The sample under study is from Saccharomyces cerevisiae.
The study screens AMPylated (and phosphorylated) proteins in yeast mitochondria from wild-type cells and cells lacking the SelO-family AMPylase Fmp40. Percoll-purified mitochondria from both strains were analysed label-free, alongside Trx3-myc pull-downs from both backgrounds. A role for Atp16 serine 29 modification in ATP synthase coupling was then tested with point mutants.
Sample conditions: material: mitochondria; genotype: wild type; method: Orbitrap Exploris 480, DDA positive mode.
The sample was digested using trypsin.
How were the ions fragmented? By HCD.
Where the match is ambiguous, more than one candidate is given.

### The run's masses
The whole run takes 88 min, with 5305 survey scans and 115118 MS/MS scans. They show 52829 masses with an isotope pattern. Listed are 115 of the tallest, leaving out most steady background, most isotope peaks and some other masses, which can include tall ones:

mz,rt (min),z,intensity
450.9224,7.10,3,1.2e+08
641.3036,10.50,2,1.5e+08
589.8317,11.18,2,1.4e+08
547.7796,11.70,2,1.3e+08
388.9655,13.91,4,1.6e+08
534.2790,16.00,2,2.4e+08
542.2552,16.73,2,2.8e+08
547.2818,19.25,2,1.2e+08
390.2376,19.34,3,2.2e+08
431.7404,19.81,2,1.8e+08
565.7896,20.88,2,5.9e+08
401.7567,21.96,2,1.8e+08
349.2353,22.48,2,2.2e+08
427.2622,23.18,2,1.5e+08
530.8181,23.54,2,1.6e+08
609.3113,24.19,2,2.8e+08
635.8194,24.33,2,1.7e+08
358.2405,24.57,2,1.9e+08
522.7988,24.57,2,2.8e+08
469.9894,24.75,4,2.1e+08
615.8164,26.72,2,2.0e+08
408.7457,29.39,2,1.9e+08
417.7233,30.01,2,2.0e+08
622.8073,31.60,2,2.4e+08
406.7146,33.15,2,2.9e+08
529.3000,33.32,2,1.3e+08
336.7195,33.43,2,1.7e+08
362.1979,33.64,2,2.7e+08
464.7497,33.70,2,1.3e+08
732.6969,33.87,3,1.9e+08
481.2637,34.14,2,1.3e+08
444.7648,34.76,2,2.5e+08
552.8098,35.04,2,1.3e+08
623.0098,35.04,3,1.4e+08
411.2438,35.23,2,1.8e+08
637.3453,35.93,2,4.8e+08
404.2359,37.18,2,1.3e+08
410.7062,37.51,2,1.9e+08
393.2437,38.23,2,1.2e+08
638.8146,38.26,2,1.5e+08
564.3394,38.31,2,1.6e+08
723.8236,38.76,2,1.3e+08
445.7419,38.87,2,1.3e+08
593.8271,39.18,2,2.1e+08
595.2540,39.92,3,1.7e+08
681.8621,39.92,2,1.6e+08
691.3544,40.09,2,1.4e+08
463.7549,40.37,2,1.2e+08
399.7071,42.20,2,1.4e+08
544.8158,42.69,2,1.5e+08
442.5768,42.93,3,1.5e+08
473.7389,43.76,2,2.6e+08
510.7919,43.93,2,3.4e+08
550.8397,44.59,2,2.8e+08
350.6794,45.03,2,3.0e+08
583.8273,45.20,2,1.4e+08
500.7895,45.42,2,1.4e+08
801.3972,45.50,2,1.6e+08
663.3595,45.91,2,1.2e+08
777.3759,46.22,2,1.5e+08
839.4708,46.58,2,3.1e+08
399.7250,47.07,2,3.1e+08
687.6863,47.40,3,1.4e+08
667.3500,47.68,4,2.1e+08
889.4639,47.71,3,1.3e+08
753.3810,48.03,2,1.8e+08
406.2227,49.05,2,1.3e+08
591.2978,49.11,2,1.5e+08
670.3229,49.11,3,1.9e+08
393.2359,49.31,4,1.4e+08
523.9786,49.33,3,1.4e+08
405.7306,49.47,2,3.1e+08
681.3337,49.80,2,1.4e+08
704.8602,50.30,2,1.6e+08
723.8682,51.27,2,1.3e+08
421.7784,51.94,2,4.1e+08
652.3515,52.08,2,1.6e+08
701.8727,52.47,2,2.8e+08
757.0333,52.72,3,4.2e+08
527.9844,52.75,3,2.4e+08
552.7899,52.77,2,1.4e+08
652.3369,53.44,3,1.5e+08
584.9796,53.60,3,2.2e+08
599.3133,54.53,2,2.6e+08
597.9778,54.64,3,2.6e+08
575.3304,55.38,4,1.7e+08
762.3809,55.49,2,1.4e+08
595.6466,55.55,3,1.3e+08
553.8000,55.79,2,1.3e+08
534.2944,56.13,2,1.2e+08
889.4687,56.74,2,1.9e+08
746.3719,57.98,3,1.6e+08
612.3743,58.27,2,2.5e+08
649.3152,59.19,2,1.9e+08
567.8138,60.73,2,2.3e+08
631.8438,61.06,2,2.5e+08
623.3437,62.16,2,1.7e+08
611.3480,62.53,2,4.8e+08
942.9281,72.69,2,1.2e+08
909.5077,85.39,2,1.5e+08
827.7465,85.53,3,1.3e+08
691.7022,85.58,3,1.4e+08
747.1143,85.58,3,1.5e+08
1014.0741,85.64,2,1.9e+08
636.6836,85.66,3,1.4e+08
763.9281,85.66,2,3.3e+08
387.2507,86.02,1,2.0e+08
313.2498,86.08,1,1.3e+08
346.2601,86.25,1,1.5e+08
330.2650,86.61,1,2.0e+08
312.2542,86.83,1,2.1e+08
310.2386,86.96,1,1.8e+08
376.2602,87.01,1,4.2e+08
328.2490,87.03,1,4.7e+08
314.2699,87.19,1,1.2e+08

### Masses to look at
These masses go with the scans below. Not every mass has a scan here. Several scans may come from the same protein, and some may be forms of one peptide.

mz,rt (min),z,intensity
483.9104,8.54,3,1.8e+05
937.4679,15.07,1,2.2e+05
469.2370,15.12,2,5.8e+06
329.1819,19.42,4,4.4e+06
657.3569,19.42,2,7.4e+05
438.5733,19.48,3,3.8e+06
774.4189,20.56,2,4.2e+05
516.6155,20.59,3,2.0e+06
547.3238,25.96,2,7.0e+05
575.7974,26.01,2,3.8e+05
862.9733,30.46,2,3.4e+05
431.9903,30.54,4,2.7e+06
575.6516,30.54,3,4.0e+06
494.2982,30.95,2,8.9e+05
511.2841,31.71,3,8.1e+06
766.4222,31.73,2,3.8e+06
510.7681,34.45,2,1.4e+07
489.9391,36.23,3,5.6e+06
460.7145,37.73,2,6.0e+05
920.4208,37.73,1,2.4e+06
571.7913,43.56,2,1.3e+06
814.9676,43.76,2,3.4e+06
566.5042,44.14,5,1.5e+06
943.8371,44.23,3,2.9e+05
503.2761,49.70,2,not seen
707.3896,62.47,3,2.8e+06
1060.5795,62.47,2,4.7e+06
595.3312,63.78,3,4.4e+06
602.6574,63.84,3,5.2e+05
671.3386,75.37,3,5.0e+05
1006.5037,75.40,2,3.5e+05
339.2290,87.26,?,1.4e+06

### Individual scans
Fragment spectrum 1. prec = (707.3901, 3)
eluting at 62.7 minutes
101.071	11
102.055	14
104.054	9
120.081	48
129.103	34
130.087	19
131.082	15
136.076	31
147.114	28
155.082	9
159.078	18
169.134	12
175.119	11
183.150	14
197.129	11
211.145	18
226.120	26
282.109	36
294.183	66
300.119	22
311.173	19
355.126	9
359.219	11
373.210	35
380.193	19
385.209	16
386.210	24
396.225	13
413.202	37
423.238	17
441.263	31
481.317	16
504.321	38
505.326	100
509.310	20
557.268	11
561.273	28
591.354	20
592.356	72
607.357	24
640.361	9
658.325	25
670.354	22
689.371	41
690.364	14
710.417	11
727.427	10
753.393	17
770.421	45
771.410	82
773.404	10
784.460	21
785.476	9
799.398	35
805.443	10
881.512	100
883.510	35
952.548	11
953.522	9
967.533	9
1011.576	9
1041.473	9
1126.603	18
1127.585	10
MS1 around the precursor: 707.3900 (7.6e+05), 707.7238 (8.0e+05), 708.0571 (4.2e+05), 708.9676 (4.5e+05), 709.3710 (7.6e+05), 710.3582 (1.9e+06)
Annotated peaks: imm. E 102.055, imm. M 104.054, y1-H2O+ 129.103, y1-NH3+ 130.087, y1+ 147.114, int. APG 226.120, int. PVN 311.173, y3+ 373.210, int. PGALG 396.225, y9++ 441.263, int. PGALGL 509.310, b6+ 658.325, y7-NH3+ 710.417, b7-H2O+ 753.393, b7+ 771.410, y8+ 784.460, y9+ 881.512, y10+ 952.548, b9+ 967.533
Peptide: MPTTINIPVNSAPGALGLPEK (confidence 90%)
Source protein: Thiosulfate sulfurtransferase RDL2, mitochondrial (RDL2, Q08742)

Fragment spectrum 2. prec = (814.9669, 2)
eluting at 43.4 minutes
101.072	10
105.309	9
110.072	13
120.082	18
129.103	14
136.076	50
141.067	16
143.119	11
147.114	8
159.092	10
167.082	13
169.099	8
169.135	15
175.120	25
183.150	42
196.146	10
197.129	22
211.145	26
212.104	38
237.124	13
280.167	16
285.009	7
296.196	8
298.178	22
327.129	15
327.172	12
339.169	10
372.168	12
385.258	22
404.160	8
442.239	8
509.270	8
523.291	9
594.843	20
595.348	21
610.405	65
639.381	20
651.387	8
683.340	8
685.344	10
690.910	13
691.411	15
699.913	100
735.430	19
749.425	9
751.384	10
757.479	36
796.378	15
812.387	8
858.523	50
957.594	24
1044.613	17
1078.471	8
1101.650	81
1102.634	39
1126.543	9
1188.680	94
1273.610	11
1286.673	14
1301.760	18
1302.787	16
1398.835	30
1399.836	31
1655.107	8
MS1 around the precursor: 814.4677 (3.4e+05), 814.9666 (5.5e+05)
Annotated peaks: imm. F 120.082, b2-H2O+ 141.067, int. AP 169.099, y1+ 175.120, int. PL-CO 183.150, int. PL 211.145, b3-H2O+ 212.104, int. PLS-H2O 280.167, int. PLS 298.178, b4+ 327.172, y3+ 385.258, b6-H2O+ 509.270, y11++ 594.843, y11++ isotope 595.348, y5+ 610.405, y12++ 651.387, y13-H2O++ 690.910, y13-H2O++ isotope 691.411, y13++ 699.913, y14++ 735.430, y6+ 757.479, y7+ 858.523, y8+ 957.594, y10+ 1101.650, y11+ 1188.680, y12+ 1301.760
Peptide: GTAPLSGSVTFPKPLR selected as M+1 (confidence 99%)
Source protein: Large ribosomal subunit protein uL1m (MRPL1, Q04599)

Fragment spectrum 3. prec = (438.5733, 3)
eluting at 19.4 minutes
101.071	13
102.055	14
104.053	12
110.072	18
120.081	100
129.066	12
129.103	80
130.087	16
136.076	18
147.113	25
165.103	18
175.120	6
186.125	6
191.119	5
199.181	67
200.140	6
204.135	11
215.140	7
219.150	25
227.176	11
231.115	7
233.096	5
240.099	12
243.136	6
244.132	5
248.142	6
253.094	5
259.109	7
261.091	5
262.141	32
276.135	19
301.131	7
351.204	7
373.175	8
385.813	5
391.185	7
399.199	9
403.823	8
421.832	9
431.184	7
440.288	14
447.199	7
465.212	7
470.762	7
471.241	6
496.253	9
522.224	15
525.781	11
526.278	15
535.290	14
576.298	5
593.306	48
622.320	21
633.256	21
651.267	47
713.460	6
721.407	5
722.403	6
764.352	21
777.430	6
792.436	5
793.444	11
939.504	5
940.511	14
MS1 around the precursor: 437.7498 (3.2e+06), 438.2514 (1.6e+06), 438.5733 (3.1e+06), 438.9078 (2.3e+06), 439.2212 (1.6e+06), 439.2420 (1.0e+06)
Annotated peaks: imm. Q 101.071, imm. H 110.072, imm. F 120.081, y1-H2O+ 129.103, y1-NH3+ 130.087, y1+ 147.113, a2+ 219.150, y2-H2O+ 244.132, y2+ 262.141, y3+ 399.199, int. PPHD 447.199, y4+ 496.253, y9-NH3++ 525.781, b5+ 593.306, b6+ 721.407, y7+ 792.436, y8+ 939.504
Peptide: VFQFAKPPHDK (confidence 99%)
Source protein: Thiosulfate sulfurtransferase RDL2, mitochondrial (RDL2, Q08742)
Apparently also in the isolation window: LIEMEDK (2+), giving b2+ 227.176, y3+ 391.185, y4+ 522.224, y5+ 651.267, y6+ 764.352

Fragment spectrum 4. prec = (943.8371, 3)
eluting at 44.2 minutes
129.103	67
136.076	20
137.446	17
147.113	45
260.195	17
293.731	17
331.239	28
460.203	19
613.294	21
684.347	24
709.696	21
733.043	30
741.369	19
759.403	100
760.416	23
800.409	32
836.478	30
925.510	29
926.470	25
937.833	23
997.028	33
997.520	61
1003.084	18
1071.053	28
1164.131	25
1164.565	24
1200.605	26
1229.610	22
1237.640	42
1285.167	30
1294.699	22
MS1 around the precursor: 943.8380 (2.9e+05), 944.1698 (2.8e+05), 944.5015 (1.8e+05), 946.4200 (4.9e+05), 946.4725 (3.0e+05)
Annotated peaks: y1-H2O+ 129.103, y1+ 147.113, y3+ 331.239, y15++ 759.403, b7+ 836.478, p-H2O+++ 937.833, y20++ 997.520, y21++ 1071.053, b23++ 1200.605, y24++ 1237.640, b12-H2O+ 1294.699
Peptide: KINFSVFPGHQGGPHN(deam)HTIGAMAVALK (confidence 50%); KINFSVFPGHQGGPHNHTIGAMAVALK selected as M+1 (confidence 25%); KINFSVFPGHQ(deam)GGPHNHTIGAMAVALK (confidence 10%)
Source protein: Serine hydroxymethyltransferase, mitochondrial (SHM1, P37292)

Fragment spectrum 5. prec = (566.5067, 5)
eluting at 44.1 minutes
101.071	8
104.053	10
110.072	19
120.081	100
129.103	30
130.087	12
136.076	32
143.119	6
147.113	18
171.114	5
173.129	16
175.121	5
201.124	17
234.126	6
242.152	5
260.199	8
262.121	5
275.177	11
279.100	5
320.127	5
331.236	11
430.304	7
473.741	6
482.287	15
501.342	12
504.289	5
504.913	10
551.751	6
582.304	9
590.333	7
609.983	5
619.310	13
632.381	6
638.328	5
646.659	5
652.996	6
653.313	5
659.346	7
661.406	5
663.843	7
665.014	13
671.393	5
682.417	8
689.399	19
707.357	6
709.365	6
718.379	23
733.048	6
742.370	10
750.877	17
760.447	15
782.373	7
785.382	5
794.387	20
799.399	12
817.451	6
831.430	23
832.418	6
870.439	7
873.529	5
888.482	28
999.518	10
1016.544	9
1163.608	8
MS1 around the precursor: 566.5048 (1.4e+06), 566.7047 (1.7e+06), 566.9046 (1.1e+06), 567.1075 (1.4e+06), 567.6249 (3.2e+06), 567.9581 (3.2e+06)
Annotated peaks: imm. Q 101.071, imm. M 104.053, imm. H 110.072, imm. F 120.081, y1-H2O+ 129.103, y1-NH3+ 130.087, y1+ 147.113, int. IGA 242.152, y2+ 260.199, y3+ 331.236, y4+ 430.304, y5+ 501.342, b5+ 590.333, y6+ 632.381, a6+ 661.406, y20+++ 665.014, b6-H2O+ 671.393, b6+ 689.399, b20+++ 709.365, b21+++ 733.048, y8+ 760.447, y9+ 873.529, y23++ 1163.608
Peptide: KINFSVFPGHQGGPHNHTIGAMAVALK (confidence 99%)
Source protein: Serine hydroxymethyltransferase, mitochondrial (SHM1, P37292)

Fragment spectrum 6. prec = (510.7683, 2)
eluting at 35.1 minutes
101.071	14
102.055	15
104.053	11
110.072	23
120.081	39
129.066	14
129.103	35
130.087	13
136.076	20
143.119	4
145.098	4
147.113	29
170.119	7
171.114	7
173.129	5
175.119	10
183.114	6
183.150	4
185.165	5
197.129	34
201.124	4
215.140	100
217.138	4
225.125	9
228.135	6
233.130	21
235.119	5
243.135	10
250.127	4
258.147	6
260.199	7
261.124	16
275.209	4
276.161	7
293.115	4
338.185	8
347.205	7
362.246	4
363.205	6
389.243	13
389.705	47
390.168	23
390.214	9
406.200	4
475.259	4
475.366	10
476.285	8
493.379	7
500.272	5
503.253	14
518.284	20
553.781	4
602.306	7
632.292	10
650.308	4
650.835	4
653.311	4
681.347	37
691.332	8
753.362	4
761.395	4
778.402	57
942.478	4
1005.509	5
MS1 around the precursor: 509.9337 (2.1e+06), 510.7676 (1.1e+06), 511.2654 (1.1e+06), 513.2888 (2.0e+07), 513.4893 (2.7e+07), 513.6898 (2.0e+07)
Annotated peaks: a1+ 102.055, y1-H2O+ 129.103, y1-NH3+ 130.087, imm. Y 136.076, y1+ 147.113, a2+ 215.140, b2-H2O+ 225.125, int. PY-CO 233.130, b2+ 243.135, y2-H2O+ 258.147, int. PY 261.124, y2+ 276.161, int. YE 293.115, y3+ 389.243, y6++ 389.705, int. PYE 390.168, int. YEL 406.200, a4+ 475.259, y4-H2O+ 500.272, b4+ 503.253, y4+ 518.284, b5+ 632.292, y5+ 681.347, y6+ 778.402
Peptide: EIPYELEK (confidence 99%)
Source protein: Serine hydroxymethyltransferase, mitochondrial (SHM1, P37292)

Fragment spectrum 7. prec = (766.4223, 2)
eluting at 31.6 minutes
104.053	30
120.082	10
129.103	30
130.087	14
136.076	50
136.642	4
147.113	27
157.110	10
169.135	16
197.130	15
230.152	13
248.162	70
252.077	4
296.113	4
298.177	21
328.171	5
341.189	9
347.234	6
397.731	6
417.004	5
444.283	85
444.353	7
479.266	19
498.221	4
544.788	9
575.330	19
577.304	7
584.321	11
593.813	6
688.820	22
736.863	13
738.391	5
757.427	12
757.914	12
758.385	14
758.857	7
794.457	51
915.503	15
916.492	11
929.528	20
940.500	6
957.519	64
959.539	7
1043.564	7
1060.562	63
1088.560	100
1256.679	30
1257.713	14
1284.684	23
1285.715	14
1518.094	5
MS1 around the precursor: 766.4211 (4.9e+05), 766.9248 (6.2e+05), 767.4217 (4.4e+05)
Annotated peaks: imm. M 104.053, y1-H2O+ 129.103, y1-NH3+ 130.087, imm. Y 136.076, y1+ 147.113, int. PV-CO 169.135, int. PV 197.130, y2-H2O+ 230.152, y2+ 248.162, int. SPL 298.177, int. MPV 328.171, b7++ 341.189, y3+ 347.234, b8++ 397.731, y4+ 444.283, b9++ 479.266, b10++ 544.788, y5+ 575.330, b6+ 584.321, y6+ 738.391, p-NH3++ 757.914, b8+ 794.457, a9+ 929.528, b9-NH3+ 940.500, b9+ 957.519, a10+ 1060.562, b10+ 1088.560, b12+ 1284.684
Peptide: RPATASPLYMPVTK (confidence 99%)
Source protein: Large ribosomal subunit protein uL1m (MRPL1, Q04599)

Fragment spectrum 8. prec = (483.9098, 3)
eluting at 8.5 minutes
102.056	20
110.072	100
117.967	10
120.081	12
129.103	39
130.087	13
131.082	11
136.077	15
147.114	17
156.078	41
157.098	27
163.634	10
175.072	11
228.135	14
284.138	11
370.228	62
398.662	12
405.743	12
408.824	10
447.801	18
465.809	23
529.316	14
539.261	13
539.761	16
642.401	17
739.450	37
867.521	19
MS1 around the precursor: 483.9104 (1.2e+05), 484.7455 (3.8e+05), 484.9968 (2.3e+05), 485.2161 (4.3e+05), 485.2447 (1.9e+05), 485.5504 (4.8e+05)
Annotated peaks: nothing assigned
Peptide: no peptide assigned

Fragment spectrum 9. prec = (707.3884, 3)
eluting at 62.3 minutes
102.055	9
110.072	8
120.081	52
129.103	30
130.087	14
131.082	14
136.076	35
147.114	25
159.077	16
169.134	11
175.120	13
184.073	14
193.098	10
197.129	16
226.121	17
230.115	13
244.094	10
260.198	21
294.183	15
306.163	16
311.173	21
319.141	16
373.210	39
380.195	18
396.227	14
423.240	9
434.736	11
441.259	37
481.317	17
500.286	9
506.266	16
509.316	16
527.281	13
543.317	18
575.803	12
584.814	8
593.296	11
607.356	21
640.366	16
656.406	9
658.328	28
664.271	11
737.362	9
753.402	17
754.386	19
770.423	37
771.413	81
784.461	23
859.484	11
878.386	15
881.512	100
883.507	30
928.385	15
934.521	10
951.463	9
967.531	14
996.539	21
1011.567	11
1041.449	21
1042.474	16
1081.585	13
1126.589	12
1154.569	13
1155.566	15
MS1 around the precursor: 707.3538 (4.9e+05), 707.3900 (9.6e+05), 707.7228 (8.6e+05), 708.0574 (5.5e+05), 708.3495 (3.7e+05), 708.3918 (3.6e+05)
The same precursor as scan 1 and at about the same time. Recurring here: that scan's b6+, b7+, b9+, y1+, y3+, y8+, y9+ and y9++.
Annotated peaks: imm. E 102.055, y1-H2O+ 129.103, y1-NH3+ 130.087, y1+ 147.114, int. APG 226.121, int. PVN 311.173, y3+ 373.210, int. PGALG 396.227, y9++ 441.259, y5+ 543.317, int. PTTINI 640.366, y6+ 656.406, b6+ 658.328, b7-H2O+ 753.402, b7-NH3+ 754.386, b7+ 771.413, y8+ 784.461, y9+ 881.512, b9+ 967.531, b10+ 1081.585
Peptide: MPTTINIPVNSAPGALGLPEK (confidence 99%)
Source protein: Thiosulfate sulfurtransferase RDL2, mitochondrial (RDL2, Q08742)

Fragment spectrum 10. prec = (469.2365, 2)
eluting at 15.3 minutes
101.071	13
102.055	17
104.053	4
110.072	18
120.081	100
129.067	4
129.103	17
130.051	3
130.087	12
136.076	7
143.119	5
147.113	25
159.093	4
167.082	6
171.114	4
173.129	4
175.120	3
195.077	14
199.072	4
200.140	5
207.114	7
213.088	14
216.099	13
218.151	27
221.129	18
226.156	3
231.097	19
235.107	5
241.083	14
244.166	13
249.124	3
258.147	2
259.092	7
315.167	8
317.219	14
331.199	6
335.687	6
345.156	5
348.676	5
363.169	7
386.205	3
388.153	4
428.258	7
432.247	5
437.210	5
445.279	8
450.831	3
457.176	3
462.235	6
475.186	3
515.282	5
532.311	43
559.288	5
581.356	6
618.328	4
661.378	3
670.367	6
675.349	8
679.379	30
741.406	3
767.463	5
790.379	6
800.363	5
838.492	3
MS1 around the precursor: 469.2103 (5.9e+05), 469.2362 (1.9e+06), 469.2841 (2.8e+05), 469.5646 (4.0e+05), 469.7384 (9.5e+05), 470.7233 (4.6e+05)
Annotated peaks: imm. Q 101.071, a1+ 102.055, imm. F 120.081, y1-H2O+ 129.103, y1-NH3+ 130.087, int. VA-CO 143.119, y1+ 147.113, int. VA 171.114, y2-H2O+ 200.140, int. FS-CO 207.114, int. SQ 216.099, y2+ 218.151, a2+ 231.097, int. FS 235.107, b2-H2O+ 241.083, y5-NH3++ 258.147, b2+ 259.092, int. SQV 315.167, y3+ 317.219, int. FSQ-H2O 345.156, int. FSQ 363.169, int. SQVA 386.205, b3-H2O+ 388.153, y4+ 445.279, int. FSQV 462.235, b4-H2O+ 475.186, y5-NH3+ 515.282, y5+ 532.311, y6+ 679.379
Peptide: EEFSQVAK (confidence 99%)
Source protein: Serine hydroxymethyltransferase, mitochondrial (SHM1, P37292)

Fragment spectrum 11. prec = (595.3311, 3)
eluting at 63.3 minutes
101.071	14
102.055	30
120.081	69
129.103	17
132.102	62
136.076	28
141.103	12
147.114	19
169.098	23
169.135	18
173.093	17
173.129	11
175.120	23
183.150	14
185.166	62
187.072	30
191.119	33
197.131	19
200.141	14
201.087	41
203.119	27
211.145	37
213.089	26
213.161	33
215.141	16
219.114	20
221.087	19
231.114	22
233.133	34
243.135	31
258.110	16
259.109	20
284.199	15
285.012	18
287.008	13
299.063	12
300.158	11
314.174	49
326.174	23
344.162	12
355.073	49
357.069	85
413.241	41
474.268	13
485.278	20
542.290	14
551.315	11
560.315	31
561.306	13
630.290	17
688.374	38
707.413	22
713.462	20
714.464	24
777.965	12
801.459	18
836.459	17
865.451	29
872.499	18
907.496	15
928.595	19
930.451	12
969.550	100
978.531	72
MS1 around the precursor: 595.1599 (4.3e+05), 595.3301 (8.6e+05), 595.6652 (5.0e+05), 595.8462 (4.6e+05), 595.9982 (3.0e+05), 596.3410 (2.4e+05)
Annotated peaks: imm. Q 101.071, imm. F 120.081, y1+ 175.120, a2+ 191.119, b2+ 219.114, int. PDI 326.174, y9++ 485.278, y5+ 560.315, y6+ 688.374, y7+ 801.459, y8+ 872.499, y9+ 969.550
Peptide: AFATPDIVPALQSQVAR (confidence 90%)
Source protein: Large ribosomal subunit protein uL1m (MRPL1, Q04599)

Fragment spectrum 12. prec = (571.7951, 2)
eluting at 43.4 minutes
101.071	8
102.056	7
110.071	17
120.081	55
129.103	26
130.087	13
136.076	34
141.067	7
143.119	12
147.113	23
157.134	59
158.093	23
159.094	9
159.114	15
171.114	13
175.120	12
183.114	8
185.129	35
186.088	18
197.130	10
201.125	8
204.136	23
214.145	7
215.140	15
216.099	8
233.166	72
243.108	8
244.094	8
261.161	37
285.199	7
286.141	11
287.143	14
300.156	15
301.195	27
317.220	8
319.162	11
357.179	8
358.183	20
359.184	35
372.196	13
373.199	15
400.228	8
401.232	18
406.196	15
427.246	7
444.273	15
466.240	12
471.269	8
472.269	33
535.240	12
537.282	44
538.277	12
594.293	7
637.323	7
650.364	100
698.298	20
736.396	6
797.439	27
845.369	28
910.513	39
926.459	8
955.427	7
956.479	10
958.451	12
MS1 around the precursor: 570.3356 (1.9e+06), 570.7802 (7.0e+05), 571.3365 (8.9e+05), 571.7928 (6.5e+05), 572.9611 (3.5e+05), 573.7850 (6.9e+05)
Annotated peaks: imm. E 102.056, imm. F 120.081, y1-H2O+ 129.103, y1-NH3+ 130.087, imm. Y 136.076, y1+ 147.113, a2+ 157.134, b2+ 185.129, y2+ 204.136, y3+ 319.162, y4+ 406.196, y5+ 535.240, y6+ 698.298, y7+ 845.369, y8+ 958.451
Peptide: AIIFYESN(deam)GK (confidence 99%)
Source protein: Alcohol dehydrogenase 2 (ADH2, P00331)

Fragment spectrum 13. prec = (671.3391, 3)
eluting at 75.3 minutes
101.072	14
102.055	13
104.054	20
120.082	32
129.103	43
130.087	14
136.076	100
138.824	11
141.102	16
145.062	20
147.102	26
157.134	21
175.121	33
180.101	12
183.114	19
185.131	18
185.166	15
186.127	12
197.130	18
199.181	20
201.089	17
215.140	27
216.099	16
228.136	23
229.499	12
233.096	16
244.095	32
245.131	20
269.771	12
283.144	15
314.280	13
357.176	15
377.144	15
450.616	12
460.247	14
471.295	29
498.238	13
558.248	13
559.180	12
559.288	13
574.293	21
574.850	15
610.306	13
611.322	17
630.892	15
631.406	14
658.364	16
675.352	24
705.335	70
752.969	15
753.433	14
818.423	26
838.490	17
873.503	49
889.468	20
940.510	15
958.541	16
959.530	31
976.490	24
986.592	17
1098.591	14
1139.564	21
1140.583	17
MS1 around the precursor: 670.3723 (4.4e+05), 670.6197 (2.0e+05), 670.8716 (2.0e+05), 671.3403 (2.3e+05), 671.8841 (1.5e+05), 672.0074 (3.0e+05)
Annotated peaks: imm. E 102.055, imm. M 104.054, imm. Y 136.076, b2+ 145.062, y1+ 175.121, b3+ 216.099, int. PAN 283.144, y4+ 460.247, b6+ 498.238, int. PANLY 559.288, y5+ 574.293, b7+ 611.322, int. PANLYV 658.364, y6+ 705.335, y7+ 818.423, y8+ 889.468, y9+ 976.490, y10+ 1139.564
Peptide: SGAPANLYVYSAIMNVGER (confidence 99%)
Source protein: Serine hydroxymethyltransferase, mitochondrial (SHM1, P37292)

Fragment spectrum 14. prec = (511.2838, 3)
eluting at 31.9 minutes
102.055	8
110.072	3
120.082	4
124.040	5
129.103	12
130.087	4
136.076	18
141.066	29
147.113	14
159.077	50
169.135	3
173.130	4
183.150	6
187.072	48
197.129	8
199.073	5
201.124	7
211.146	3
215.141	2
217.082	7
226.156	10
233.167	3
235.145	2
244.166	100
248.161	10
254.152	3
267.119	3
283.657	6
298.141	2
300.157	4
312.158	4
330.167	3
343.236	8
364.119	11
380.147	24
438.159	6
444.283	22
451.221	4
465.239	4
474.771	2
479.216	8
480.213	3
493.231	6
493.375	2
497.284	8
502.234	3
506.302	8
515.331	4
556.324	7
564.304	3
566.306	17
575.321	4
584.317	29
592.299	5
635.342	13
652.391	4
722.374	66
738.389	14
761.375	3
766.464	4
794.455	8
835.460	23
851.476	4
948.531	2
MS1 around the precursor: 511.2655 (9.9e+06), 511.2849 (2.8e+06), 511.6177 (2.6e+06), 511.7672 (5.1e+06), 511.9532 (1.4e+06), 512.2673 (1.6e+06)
The same neutral mass as scan 7, in a different charge state and at about the same time. Shared peaks include scan 7's b6+, b8+, y1+, y2+, y4+, y5+ and y6+.
Annotated peaks: y1-H2O+ 129.103, y1-NH3+ 130.087, imm. Y 136.076, y1+ 147.113, y2+ 248.161, b6-H2O++ 283.657, y4+ 444.283, y8++ 474.771, b5+ 497.284, a6+ 556.324, b6-H2O+ 566.306, y5+ 575.321, b6+ 584.317, y6+ 738.389, a8+ 766.464, b8+ 794.455, y7+ 851.476, y8+ 948.531
Peptide: RPATASPLYMPVTK (confidence 99%)
Source protein: Large ribosomal subunit protein uL1m (MRPL1, Q04599)
Apparently also in the isolation window: GEISEYVPK (2+), giving b2+ 187.072, y2+ 244.166, b3+ 300.157, y3+ 343.236, y4+ 506.302, y5+ 635.342, y6+ 722.374, y7+ 835.460

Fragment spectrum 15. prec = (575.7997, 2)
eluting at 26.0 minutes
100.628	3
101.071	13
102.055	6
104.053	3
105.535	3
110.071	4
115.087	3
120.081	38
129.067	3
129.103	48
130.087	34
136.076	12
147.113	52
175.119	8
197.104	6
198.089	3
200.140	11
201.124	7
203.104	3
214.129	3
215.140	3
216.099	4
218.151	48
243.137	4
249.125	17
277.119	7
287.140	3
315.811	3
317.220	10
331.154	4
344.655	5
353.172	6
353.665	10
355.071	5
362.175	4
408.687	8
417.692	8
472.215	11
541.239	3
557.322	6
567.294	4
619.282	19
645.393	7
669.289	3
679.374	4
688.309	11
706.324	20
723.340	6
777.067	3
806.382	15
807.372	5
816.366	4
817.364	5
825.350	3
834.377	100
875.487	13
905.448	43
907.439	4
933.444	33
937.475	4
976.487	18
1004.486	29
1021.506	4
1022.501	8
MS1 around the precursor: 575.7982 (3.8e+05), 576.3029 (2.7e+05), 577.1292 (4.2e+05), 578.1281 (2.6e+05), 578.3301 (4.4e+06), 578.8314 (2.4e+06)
Against scan 10, this peptide measures about 213.13 Da heavier. Recurring here: that scan's y1+, y2+, y3+ and y6+. Moved by the same mass: scan 10's b2+ to 472.215 (b4+ here).
Annotated peaks: imm. Q 101.071, imm. E 102.055, imm. F 120.081, y1-H2O+ 129.103, y1-NH3+ 130.087, y1+ 147.113, b2-NH3+ 197.104, int. SQ-H2O 198.089, y2-H2O+ 200.140, y2-NH3+ 201.124, b2+ 214.129, int. SQ 216.099, y2+ 218.151, int. EF-CO 249.125, int. EF 277.119, y3+ 317.220, b6-H2O++ 344.655, b6++ 353.665, b7-H2O++ 408.687, b7++ 417.692, b4+ 472.215, p-NH3++ 567.294, b5+ 619.282, y6+ 679.374, b6-H2O+ 688.309, b6+ 706.324, a7+ 806.382, b7-H2O+ 816.366, b7-NH3+ 817.364, b7+ 834.377, a8+ 905.448, b8+ 933.444, y8+ 937.475, a9+ 976.487, b9+ 1004.486
Peptide: GREEFSQVAK (confidence 99%)
Source protein: Serine hydroxymethyltransferase, mitochondrial (SHM1, P37292)

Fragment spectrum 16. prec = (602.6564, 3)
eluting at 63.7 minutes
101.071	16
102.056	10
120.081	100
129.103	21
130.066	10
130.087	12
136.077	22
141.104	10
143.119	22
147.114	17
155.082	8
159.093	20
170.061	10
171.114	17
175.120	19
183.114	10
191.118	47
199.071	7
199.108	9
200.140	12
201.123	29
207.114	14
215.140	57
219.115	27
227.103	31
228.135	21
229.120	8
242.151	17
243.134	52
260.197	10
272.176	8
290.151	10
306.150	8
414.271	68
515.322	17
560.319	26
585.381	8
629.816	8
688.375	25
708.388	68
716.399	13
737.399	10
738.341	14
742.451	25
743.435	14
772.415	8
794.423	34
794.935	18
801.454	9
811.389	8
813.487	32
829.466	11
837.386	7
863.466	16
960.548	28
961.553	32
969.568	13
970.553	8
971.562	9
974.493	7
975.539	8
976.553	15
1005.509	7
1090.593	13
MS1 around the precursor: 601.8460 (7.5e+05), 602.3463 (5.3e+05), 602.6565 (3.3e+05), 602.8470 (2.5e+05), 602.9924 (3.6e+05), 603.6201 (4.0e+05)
Against scan 11, the neutral mass is about 21.98 Da heavier. Recurring here: scan 11's b2+, y1+, y5+, y6+ and y7+.
Annotated peaks: imm. Q 101.071, imm. F 120.081, y1+ 175.120, a2+ 191.118, b2+ 219.115, b3+ 290.151, y5+ 560.319, y6+ 688.375, y13++ 708.388, b7+ 738.341, y15++ 794.423, y7+ 801.454, b10+ 1005.509
Peptide: AFATPDIVPALQSQVAR with a sodium ion in place of a proton (+21.982 Da) (unlocalised) (confidence 90%)
Source protein: Large ribosomal subunit protein uL1m (MRPL1, Q04599)

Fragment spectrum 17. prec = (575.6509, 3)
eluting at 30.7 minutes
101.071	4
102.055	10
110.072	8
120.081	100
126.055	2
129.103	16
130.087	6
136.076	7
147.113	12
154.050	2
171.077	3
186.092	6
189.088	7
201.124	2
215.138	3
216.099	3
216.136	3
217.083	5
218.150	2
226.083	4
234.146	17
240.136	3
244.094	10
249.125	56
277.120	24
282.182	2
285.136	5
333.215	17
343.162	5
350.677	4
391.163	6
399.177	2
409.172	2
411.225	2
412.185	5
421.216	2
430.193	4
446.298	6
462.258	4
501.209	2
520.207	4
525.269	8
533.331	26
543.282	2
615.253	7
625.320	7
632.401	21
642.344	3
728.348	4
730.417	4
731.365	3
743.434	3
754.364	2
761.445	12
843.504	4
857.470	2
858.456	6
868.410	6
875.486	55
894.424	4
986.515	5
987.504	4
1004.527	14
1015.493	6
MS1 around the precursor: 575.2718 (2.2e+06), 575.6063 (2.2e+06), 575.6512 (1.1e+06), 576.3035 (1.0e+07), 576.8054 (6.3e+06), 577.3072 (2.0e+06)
Annotated peaks: a1+ 102.055, imm. H 110.072, y1-H2O+ 129.103, y1-NH3+ 130.087, imm. Y 136.076, y1+ 147.113, y2-NH3+ 201.124, y2+ 218.150, b2-H2O+ 240.136, b3+ 421.216, y8+ 730.417, y9+ 843.504
Peptide: EKYPNHLIGGADLVAK (confidence 90%)
Source protein: Large ribosomal subunit protein uL1m (MRPL1, Q04599)
Apparently also in the isolation window: FENEVSIVSK (2+), giving y2+ 234.146, b2+ 277.120, y3+ 333.215, b3+ 391.163, y4+ 446.298, b4+ 520.207, y5+ 533.331, y6+ 632.401, y7+ 761.445

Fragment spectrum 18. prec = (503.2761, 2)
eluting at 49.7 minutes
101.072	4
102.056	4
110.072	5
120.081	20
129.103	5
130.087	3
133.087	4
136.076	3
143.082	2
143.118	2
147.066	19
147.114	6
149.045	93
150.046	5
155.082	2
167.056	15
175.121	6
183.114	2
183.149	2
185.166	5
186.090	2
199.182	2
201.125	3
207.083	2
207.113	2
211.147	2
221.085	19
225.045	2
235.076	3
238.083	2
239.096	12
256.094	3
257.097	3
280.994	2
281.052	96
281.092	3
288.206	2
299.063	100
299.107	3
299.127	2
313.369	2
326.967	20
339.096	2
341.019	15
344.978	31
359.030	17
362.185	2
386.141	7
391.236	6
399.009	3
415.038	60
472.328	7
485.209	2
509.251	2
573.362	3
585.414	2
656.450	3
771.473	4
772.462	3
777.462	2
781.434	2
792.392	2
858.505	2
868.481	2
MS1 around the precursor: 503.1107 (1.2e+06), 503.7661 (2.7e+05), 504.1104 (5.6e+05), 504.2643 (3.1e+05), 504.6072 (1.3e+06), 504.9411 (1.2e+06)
Annotated peaks: y1+ 175.121, a2+ 207.083, b2+ 235.076, y2+ 288.206, y4+ 472.328, y5+ 585.414, y6+ 656.450, y7+ 771.473, y8+ 858.505
Peptide: M(ox)SDALALLR (confidence 90%)
Source protein: Protein PET122, mitochondrial (PET122, P10355)

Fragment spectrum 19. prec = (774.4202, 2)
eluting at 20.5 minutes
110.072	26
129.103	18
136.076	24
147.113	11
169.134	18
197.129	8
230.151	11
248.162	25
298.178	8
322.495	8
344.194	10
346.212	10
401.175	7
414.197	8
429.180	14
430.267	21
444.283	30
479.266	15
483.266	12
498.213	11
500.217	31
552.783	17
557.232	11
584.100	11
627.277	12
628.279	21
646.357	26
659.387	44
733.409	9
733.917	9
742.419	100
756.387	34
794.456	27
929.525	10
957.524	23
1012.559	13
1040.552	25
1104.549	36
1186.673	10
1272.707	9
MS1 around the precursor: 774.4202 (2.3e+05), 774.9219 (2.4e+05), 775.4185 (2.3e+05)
Compared with scan 7, this peptide measures about 16.00 Da heavier. Shared peaks include that scan's b8+, b9+, b9++, y1+, y2+ and y4+. Shifted by that mass, divided by the ion's charge: scan 7's b10+ to 1104.549, b10++ to 552.783.
Annotated peaks: y1-H2O+ 129.103, imm. Y 136.076, y1+ 147.113, y2-H2O+ 230.151, y2+ 248.162, int. SPL 298.178, y4+ 444.283, b9++ 479.266, b10++ 552.783, p-CH4SO++ 742.419, b8+ 794.456, a9+ 929.525, b9+ 957.524, b10-CH4SO+ 1040.552, b10+ 1104.549
Peptide: RPATASPLYM(ox)PVTK (confidence 90%)
Source protein: Large ribosomal subunit protein uL1m (MRPL1, Q04599)

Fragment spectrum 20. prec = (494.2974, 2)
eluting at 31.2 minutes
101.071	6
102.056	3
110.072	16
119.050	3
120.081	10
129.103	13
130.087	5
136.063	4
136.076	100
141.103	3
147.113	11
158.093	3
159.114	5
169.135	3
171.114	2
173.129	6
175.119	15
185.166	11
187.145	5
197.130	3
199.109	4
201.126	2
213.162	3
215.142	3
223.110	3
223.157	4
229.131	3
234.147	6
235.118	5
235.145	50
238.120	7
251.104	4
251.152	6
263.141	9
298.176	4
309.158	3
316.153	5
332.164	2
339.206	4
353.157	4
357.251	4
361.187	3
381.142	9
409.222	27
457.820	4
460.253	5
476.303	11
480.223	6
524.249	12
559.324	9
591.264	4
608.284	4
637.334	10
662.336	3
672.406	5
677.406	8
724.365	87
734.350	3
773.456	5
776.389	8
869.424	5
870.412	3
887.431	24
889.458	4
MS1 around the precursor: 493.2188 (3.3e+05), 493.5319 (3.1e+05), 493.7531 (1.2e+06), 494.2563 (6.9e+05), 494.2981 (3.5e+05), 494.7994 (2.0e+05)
Annotated peaks: imm. E 102.056, y1-NH3+ 158.093, y1+ 175.119, a2+ 187.145, b2-H2O+ 197.130, b2+ 215.142, b3-H2O+ 298.176, y3+ 361.187, y4+ 460.253, y5+ 559.324, y6+ 672.406, y7+ 773.456
Peptide: LTTLVVGER (confidence 90%)
Source protein: Large ribosomal subunit protein uL1m (MRPL1, Q04599)

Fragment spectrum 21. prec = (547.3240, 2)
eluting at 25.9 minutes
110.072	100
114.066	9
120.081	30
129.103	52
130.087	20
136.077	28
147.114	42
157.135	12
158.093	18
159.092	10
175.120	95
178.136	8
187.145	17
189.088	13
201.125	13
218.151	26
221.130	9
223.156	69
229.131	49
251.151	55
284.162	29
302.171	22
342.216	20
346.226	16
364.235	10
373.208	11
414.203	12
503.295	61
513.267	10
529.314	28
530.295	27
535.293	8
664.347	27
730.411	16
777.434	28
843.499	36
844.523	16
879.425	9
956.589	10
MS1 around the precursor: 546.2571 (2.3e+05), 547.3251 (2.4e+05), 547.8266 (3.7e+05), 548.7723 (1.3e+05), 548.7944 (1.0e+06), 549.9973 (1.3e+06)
Against scan 17, the neutral mass is about 631.30 Da lighter. Shared peaks include scan 17's y1+, y2+, y8+ and y9+.
Annotated peaks: imm. H 110.072, y1-H2O+ 129.103, y1-NH3+ 130.087, y1+ 147.114, y2-NH3+ 201.125, y2+ 218.151, a2+ 223.156, b2+ 251.151, b3-H2O+ 346.226, b3+ 364.235, b7+ 664.347, y8+ 730.411, b8+ 777.434, y9+ 843.499, y10+ 956.589
Peptide: HLIGGADLVAK (confidence 99%)
Source protein: Large ribosomal subunit protein uL1m (MRPL1, Q04599)

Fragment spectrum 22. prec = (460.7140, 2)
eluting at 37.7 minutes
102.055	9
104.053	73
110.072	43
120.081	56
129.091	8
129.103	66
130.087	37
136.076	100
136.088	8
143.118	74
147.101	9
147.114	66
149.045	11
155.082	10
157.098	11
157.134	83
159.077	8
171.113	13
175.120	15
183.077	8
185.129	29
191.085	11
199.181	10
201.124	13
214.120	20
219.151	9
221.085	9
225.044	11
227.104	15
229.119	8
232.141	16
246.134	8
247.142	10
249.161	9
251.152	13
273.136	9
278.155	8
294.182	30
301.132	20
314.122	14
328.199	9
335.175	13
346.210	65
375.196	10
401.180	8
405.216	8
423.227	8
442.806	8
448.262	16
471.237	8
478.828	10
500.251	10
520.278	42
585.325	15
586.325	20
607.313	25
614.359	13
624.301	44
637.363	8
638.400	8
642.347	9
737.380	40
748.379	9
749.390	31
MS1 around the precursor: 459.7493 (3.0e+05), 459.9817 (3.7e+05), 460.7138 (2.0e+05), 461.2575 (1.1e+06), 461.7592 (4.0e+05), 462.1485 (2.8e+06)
Annotated peaks: imm. E 102.055, imm. M 104.053, imm. F 120.081, y1-H2O+ 129.103, y1-NH3+ 130.087, y1+ 147.114, a2+ 155.082, b2+ 183.077, y2+ 294.182, b3+ 314.122, y3-H2O+ 405.216, y3+ 423.227, y4+ 520.278, y5+ 607.313
Peptide: (pyro)-QAMSPEFK (confidence 99%)
Source protein: Serine hydroxymethyltransferase, mitochondrial (SHM1, P37292)

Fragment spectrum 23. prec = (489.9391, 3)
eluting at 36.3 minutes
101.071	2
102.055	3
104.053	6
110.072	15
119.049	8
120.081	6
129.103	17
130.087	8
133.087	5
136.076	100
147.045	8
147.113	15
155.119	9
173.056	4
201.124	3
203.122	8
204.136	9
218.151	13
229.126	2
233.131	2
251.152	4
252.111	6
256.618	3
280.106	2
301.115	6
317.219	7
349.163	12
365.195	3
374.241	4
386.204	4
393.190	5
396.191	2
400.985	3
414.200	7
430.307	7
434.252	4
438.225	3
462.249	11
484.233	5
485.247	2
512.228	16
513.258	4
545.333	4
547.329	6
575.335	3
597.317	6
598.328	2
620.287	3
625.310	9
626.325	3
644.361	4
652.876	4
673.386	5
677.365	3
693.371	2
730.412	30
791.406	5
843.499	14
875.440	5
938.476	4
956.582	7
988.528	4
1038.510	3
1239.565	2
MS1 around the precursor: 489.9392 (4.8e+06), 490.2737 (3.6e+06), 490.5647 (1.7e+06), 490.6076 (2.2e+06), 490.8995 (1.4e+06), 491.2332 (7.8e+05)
Relative to scan 17, the neutral mass is about 257.14 Da lighter. Recurring here: that scan's y1+, y2+, y8+ and y9+.
Annotated peaks: imm. H 110.072, y1-H2O+ 129.103, y1-NH3+ 130.087, imm. Y 136.076, y1+ 147.113, y2-NH3+ 201.124, y2+ 218.151, a2+ 233.131, int. HL 251.152, int. NH 252.111, b4++ 256.618, int. GGAD 301.115, y3+ 317.219, int. PNH 349.163, int. NHL 365.195, y4+ 430.307, b9++ 462.249, a4+ 484.233, b4+ 512.228, y5+ 545.333, y11++ 547.329, int. PNHLI 575.335, a5+ 597.317, b5+ 625.310, y13-NH3++ 644.361, y13++ 652.876, y7+ 673.386, y8+ 730.412, y9+ 843.499, y10+ 956.582, b10+ 1038.510
Peptide: YPNHLIGGADLVAK (confidence 99%)
Source protein: Large ribosomal subunit protein uL1m (MRPL1, Q04599)
Apparently also in the isolation window: VMGDEFNWSEKK (3+), giving y5+ 677.365, y6+ 791.406, y7+ 938.476, y10+ 1239.565

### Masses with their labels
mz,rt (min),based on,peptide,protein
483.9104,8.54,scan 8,unlabelled,-
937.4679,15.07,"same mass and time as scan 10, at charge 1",EEFSQVAK,SHM1
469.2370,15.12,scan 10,EEFSQVAK,SHM1
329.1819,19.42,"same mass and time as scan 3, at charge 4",VFQFAKPPHDK,RDL2
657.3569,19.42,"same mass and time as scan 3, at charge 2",VFQFAKPPHDK,RDL2
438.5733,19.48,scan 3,VFQFAKPPHDK,RDL2
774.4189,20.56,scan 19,RPATASPLYM(ox)PVTK,MRPL1
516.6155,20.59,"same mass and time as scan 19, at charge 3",RPATASPLYM(ox)PVTK,MRPL1
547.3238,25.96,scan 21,HLIGGADLVAK,MRPL1
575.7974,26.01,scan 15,GREEFSQVAK,SHM1
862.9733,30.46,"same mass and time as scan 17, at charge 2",EKYPNHLIGGADLVAK,MRPL1
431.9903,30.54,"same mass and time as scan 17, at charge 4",EKYPNHLIGGADLVAK,MRPL1
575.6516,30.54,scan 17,EKYPNHLIGGADLVAK,MRPL1
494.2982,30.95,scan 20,LTTLVVGER,MRPL1
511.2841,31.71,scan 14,RPATASPLYMPVTK,MRPL1
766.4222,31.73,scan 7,RPATASPLYMPVTK,MRPL1
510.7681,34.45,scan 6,EIPYELEK,SHM1
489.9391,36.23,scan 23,YPNHLIGGADLVAK,MRPL1
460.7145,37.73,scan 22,(pyro)-QAMSPEFK,SHM1
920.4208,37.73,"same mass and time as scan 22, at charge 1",(pyro)-QAMSPEFK,SHM1
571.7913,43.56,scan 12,AIIFYESN(deam)GK,ADH2
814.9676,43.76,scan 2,GTAPLSGSVTFPKPLR selected as M+1,MRPL1
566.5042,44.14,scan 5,KINFSVFPGHQGGPHNHTIGAMAVALK,SHM1
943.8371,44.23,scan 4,KINFSVFPGHQGGPHN(deam)HTIGAMAVALK (uncertain),SHM1
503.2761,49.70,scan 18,M(ox)SDALALLR,PET122
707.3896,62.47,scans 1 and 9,MPTTINIPVNSAPGALGLPEK,RDL2
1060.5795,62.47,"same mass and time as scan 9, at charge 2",MPTTINIPVNSAPGALGLPEK,RDL2
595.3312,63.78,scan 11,AFATPDIVPALQSQVAR,MRPL1
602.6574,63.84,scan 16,AFATPDIVPALQSQVAR with a sodium ion in place of a proton (+21.982 Da); the site is not settled,MRPL1
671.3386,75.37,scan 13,SGAPANLYVYSAIMNVGER,SHM1
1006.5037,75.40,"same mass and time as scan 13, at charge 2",SGAPANLYVYSAIMNVGER,SHM1
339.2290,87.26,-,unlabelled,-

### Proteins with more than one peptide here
- Scans 1, 3 and 9: 2 peptides of Thiosulfate sulfurtransferase RDL2, mitochondrial (RDL2, Q08742). These scans cover residues 65-85 and 90-100 of its 149 residues.
- Scans 2, 7, 11, 14, 16, 17, 19, 20, 21 and 23: 7 peptides of Large ribosomal subunit protein uL1m (MRPL1, Q04599). These scans cover residues 66-79, 100-124, 143-158 and 171-187 of its 285 residues.
- Scans 4, 5, 6, 10, 13, 15 and 22: 6 peptides of Serine hydroxymethyltransferase, mitochondrial (SHM1, P37292). These scans cover residues 126-144, 290-332 and 421-430 of its 490 residues.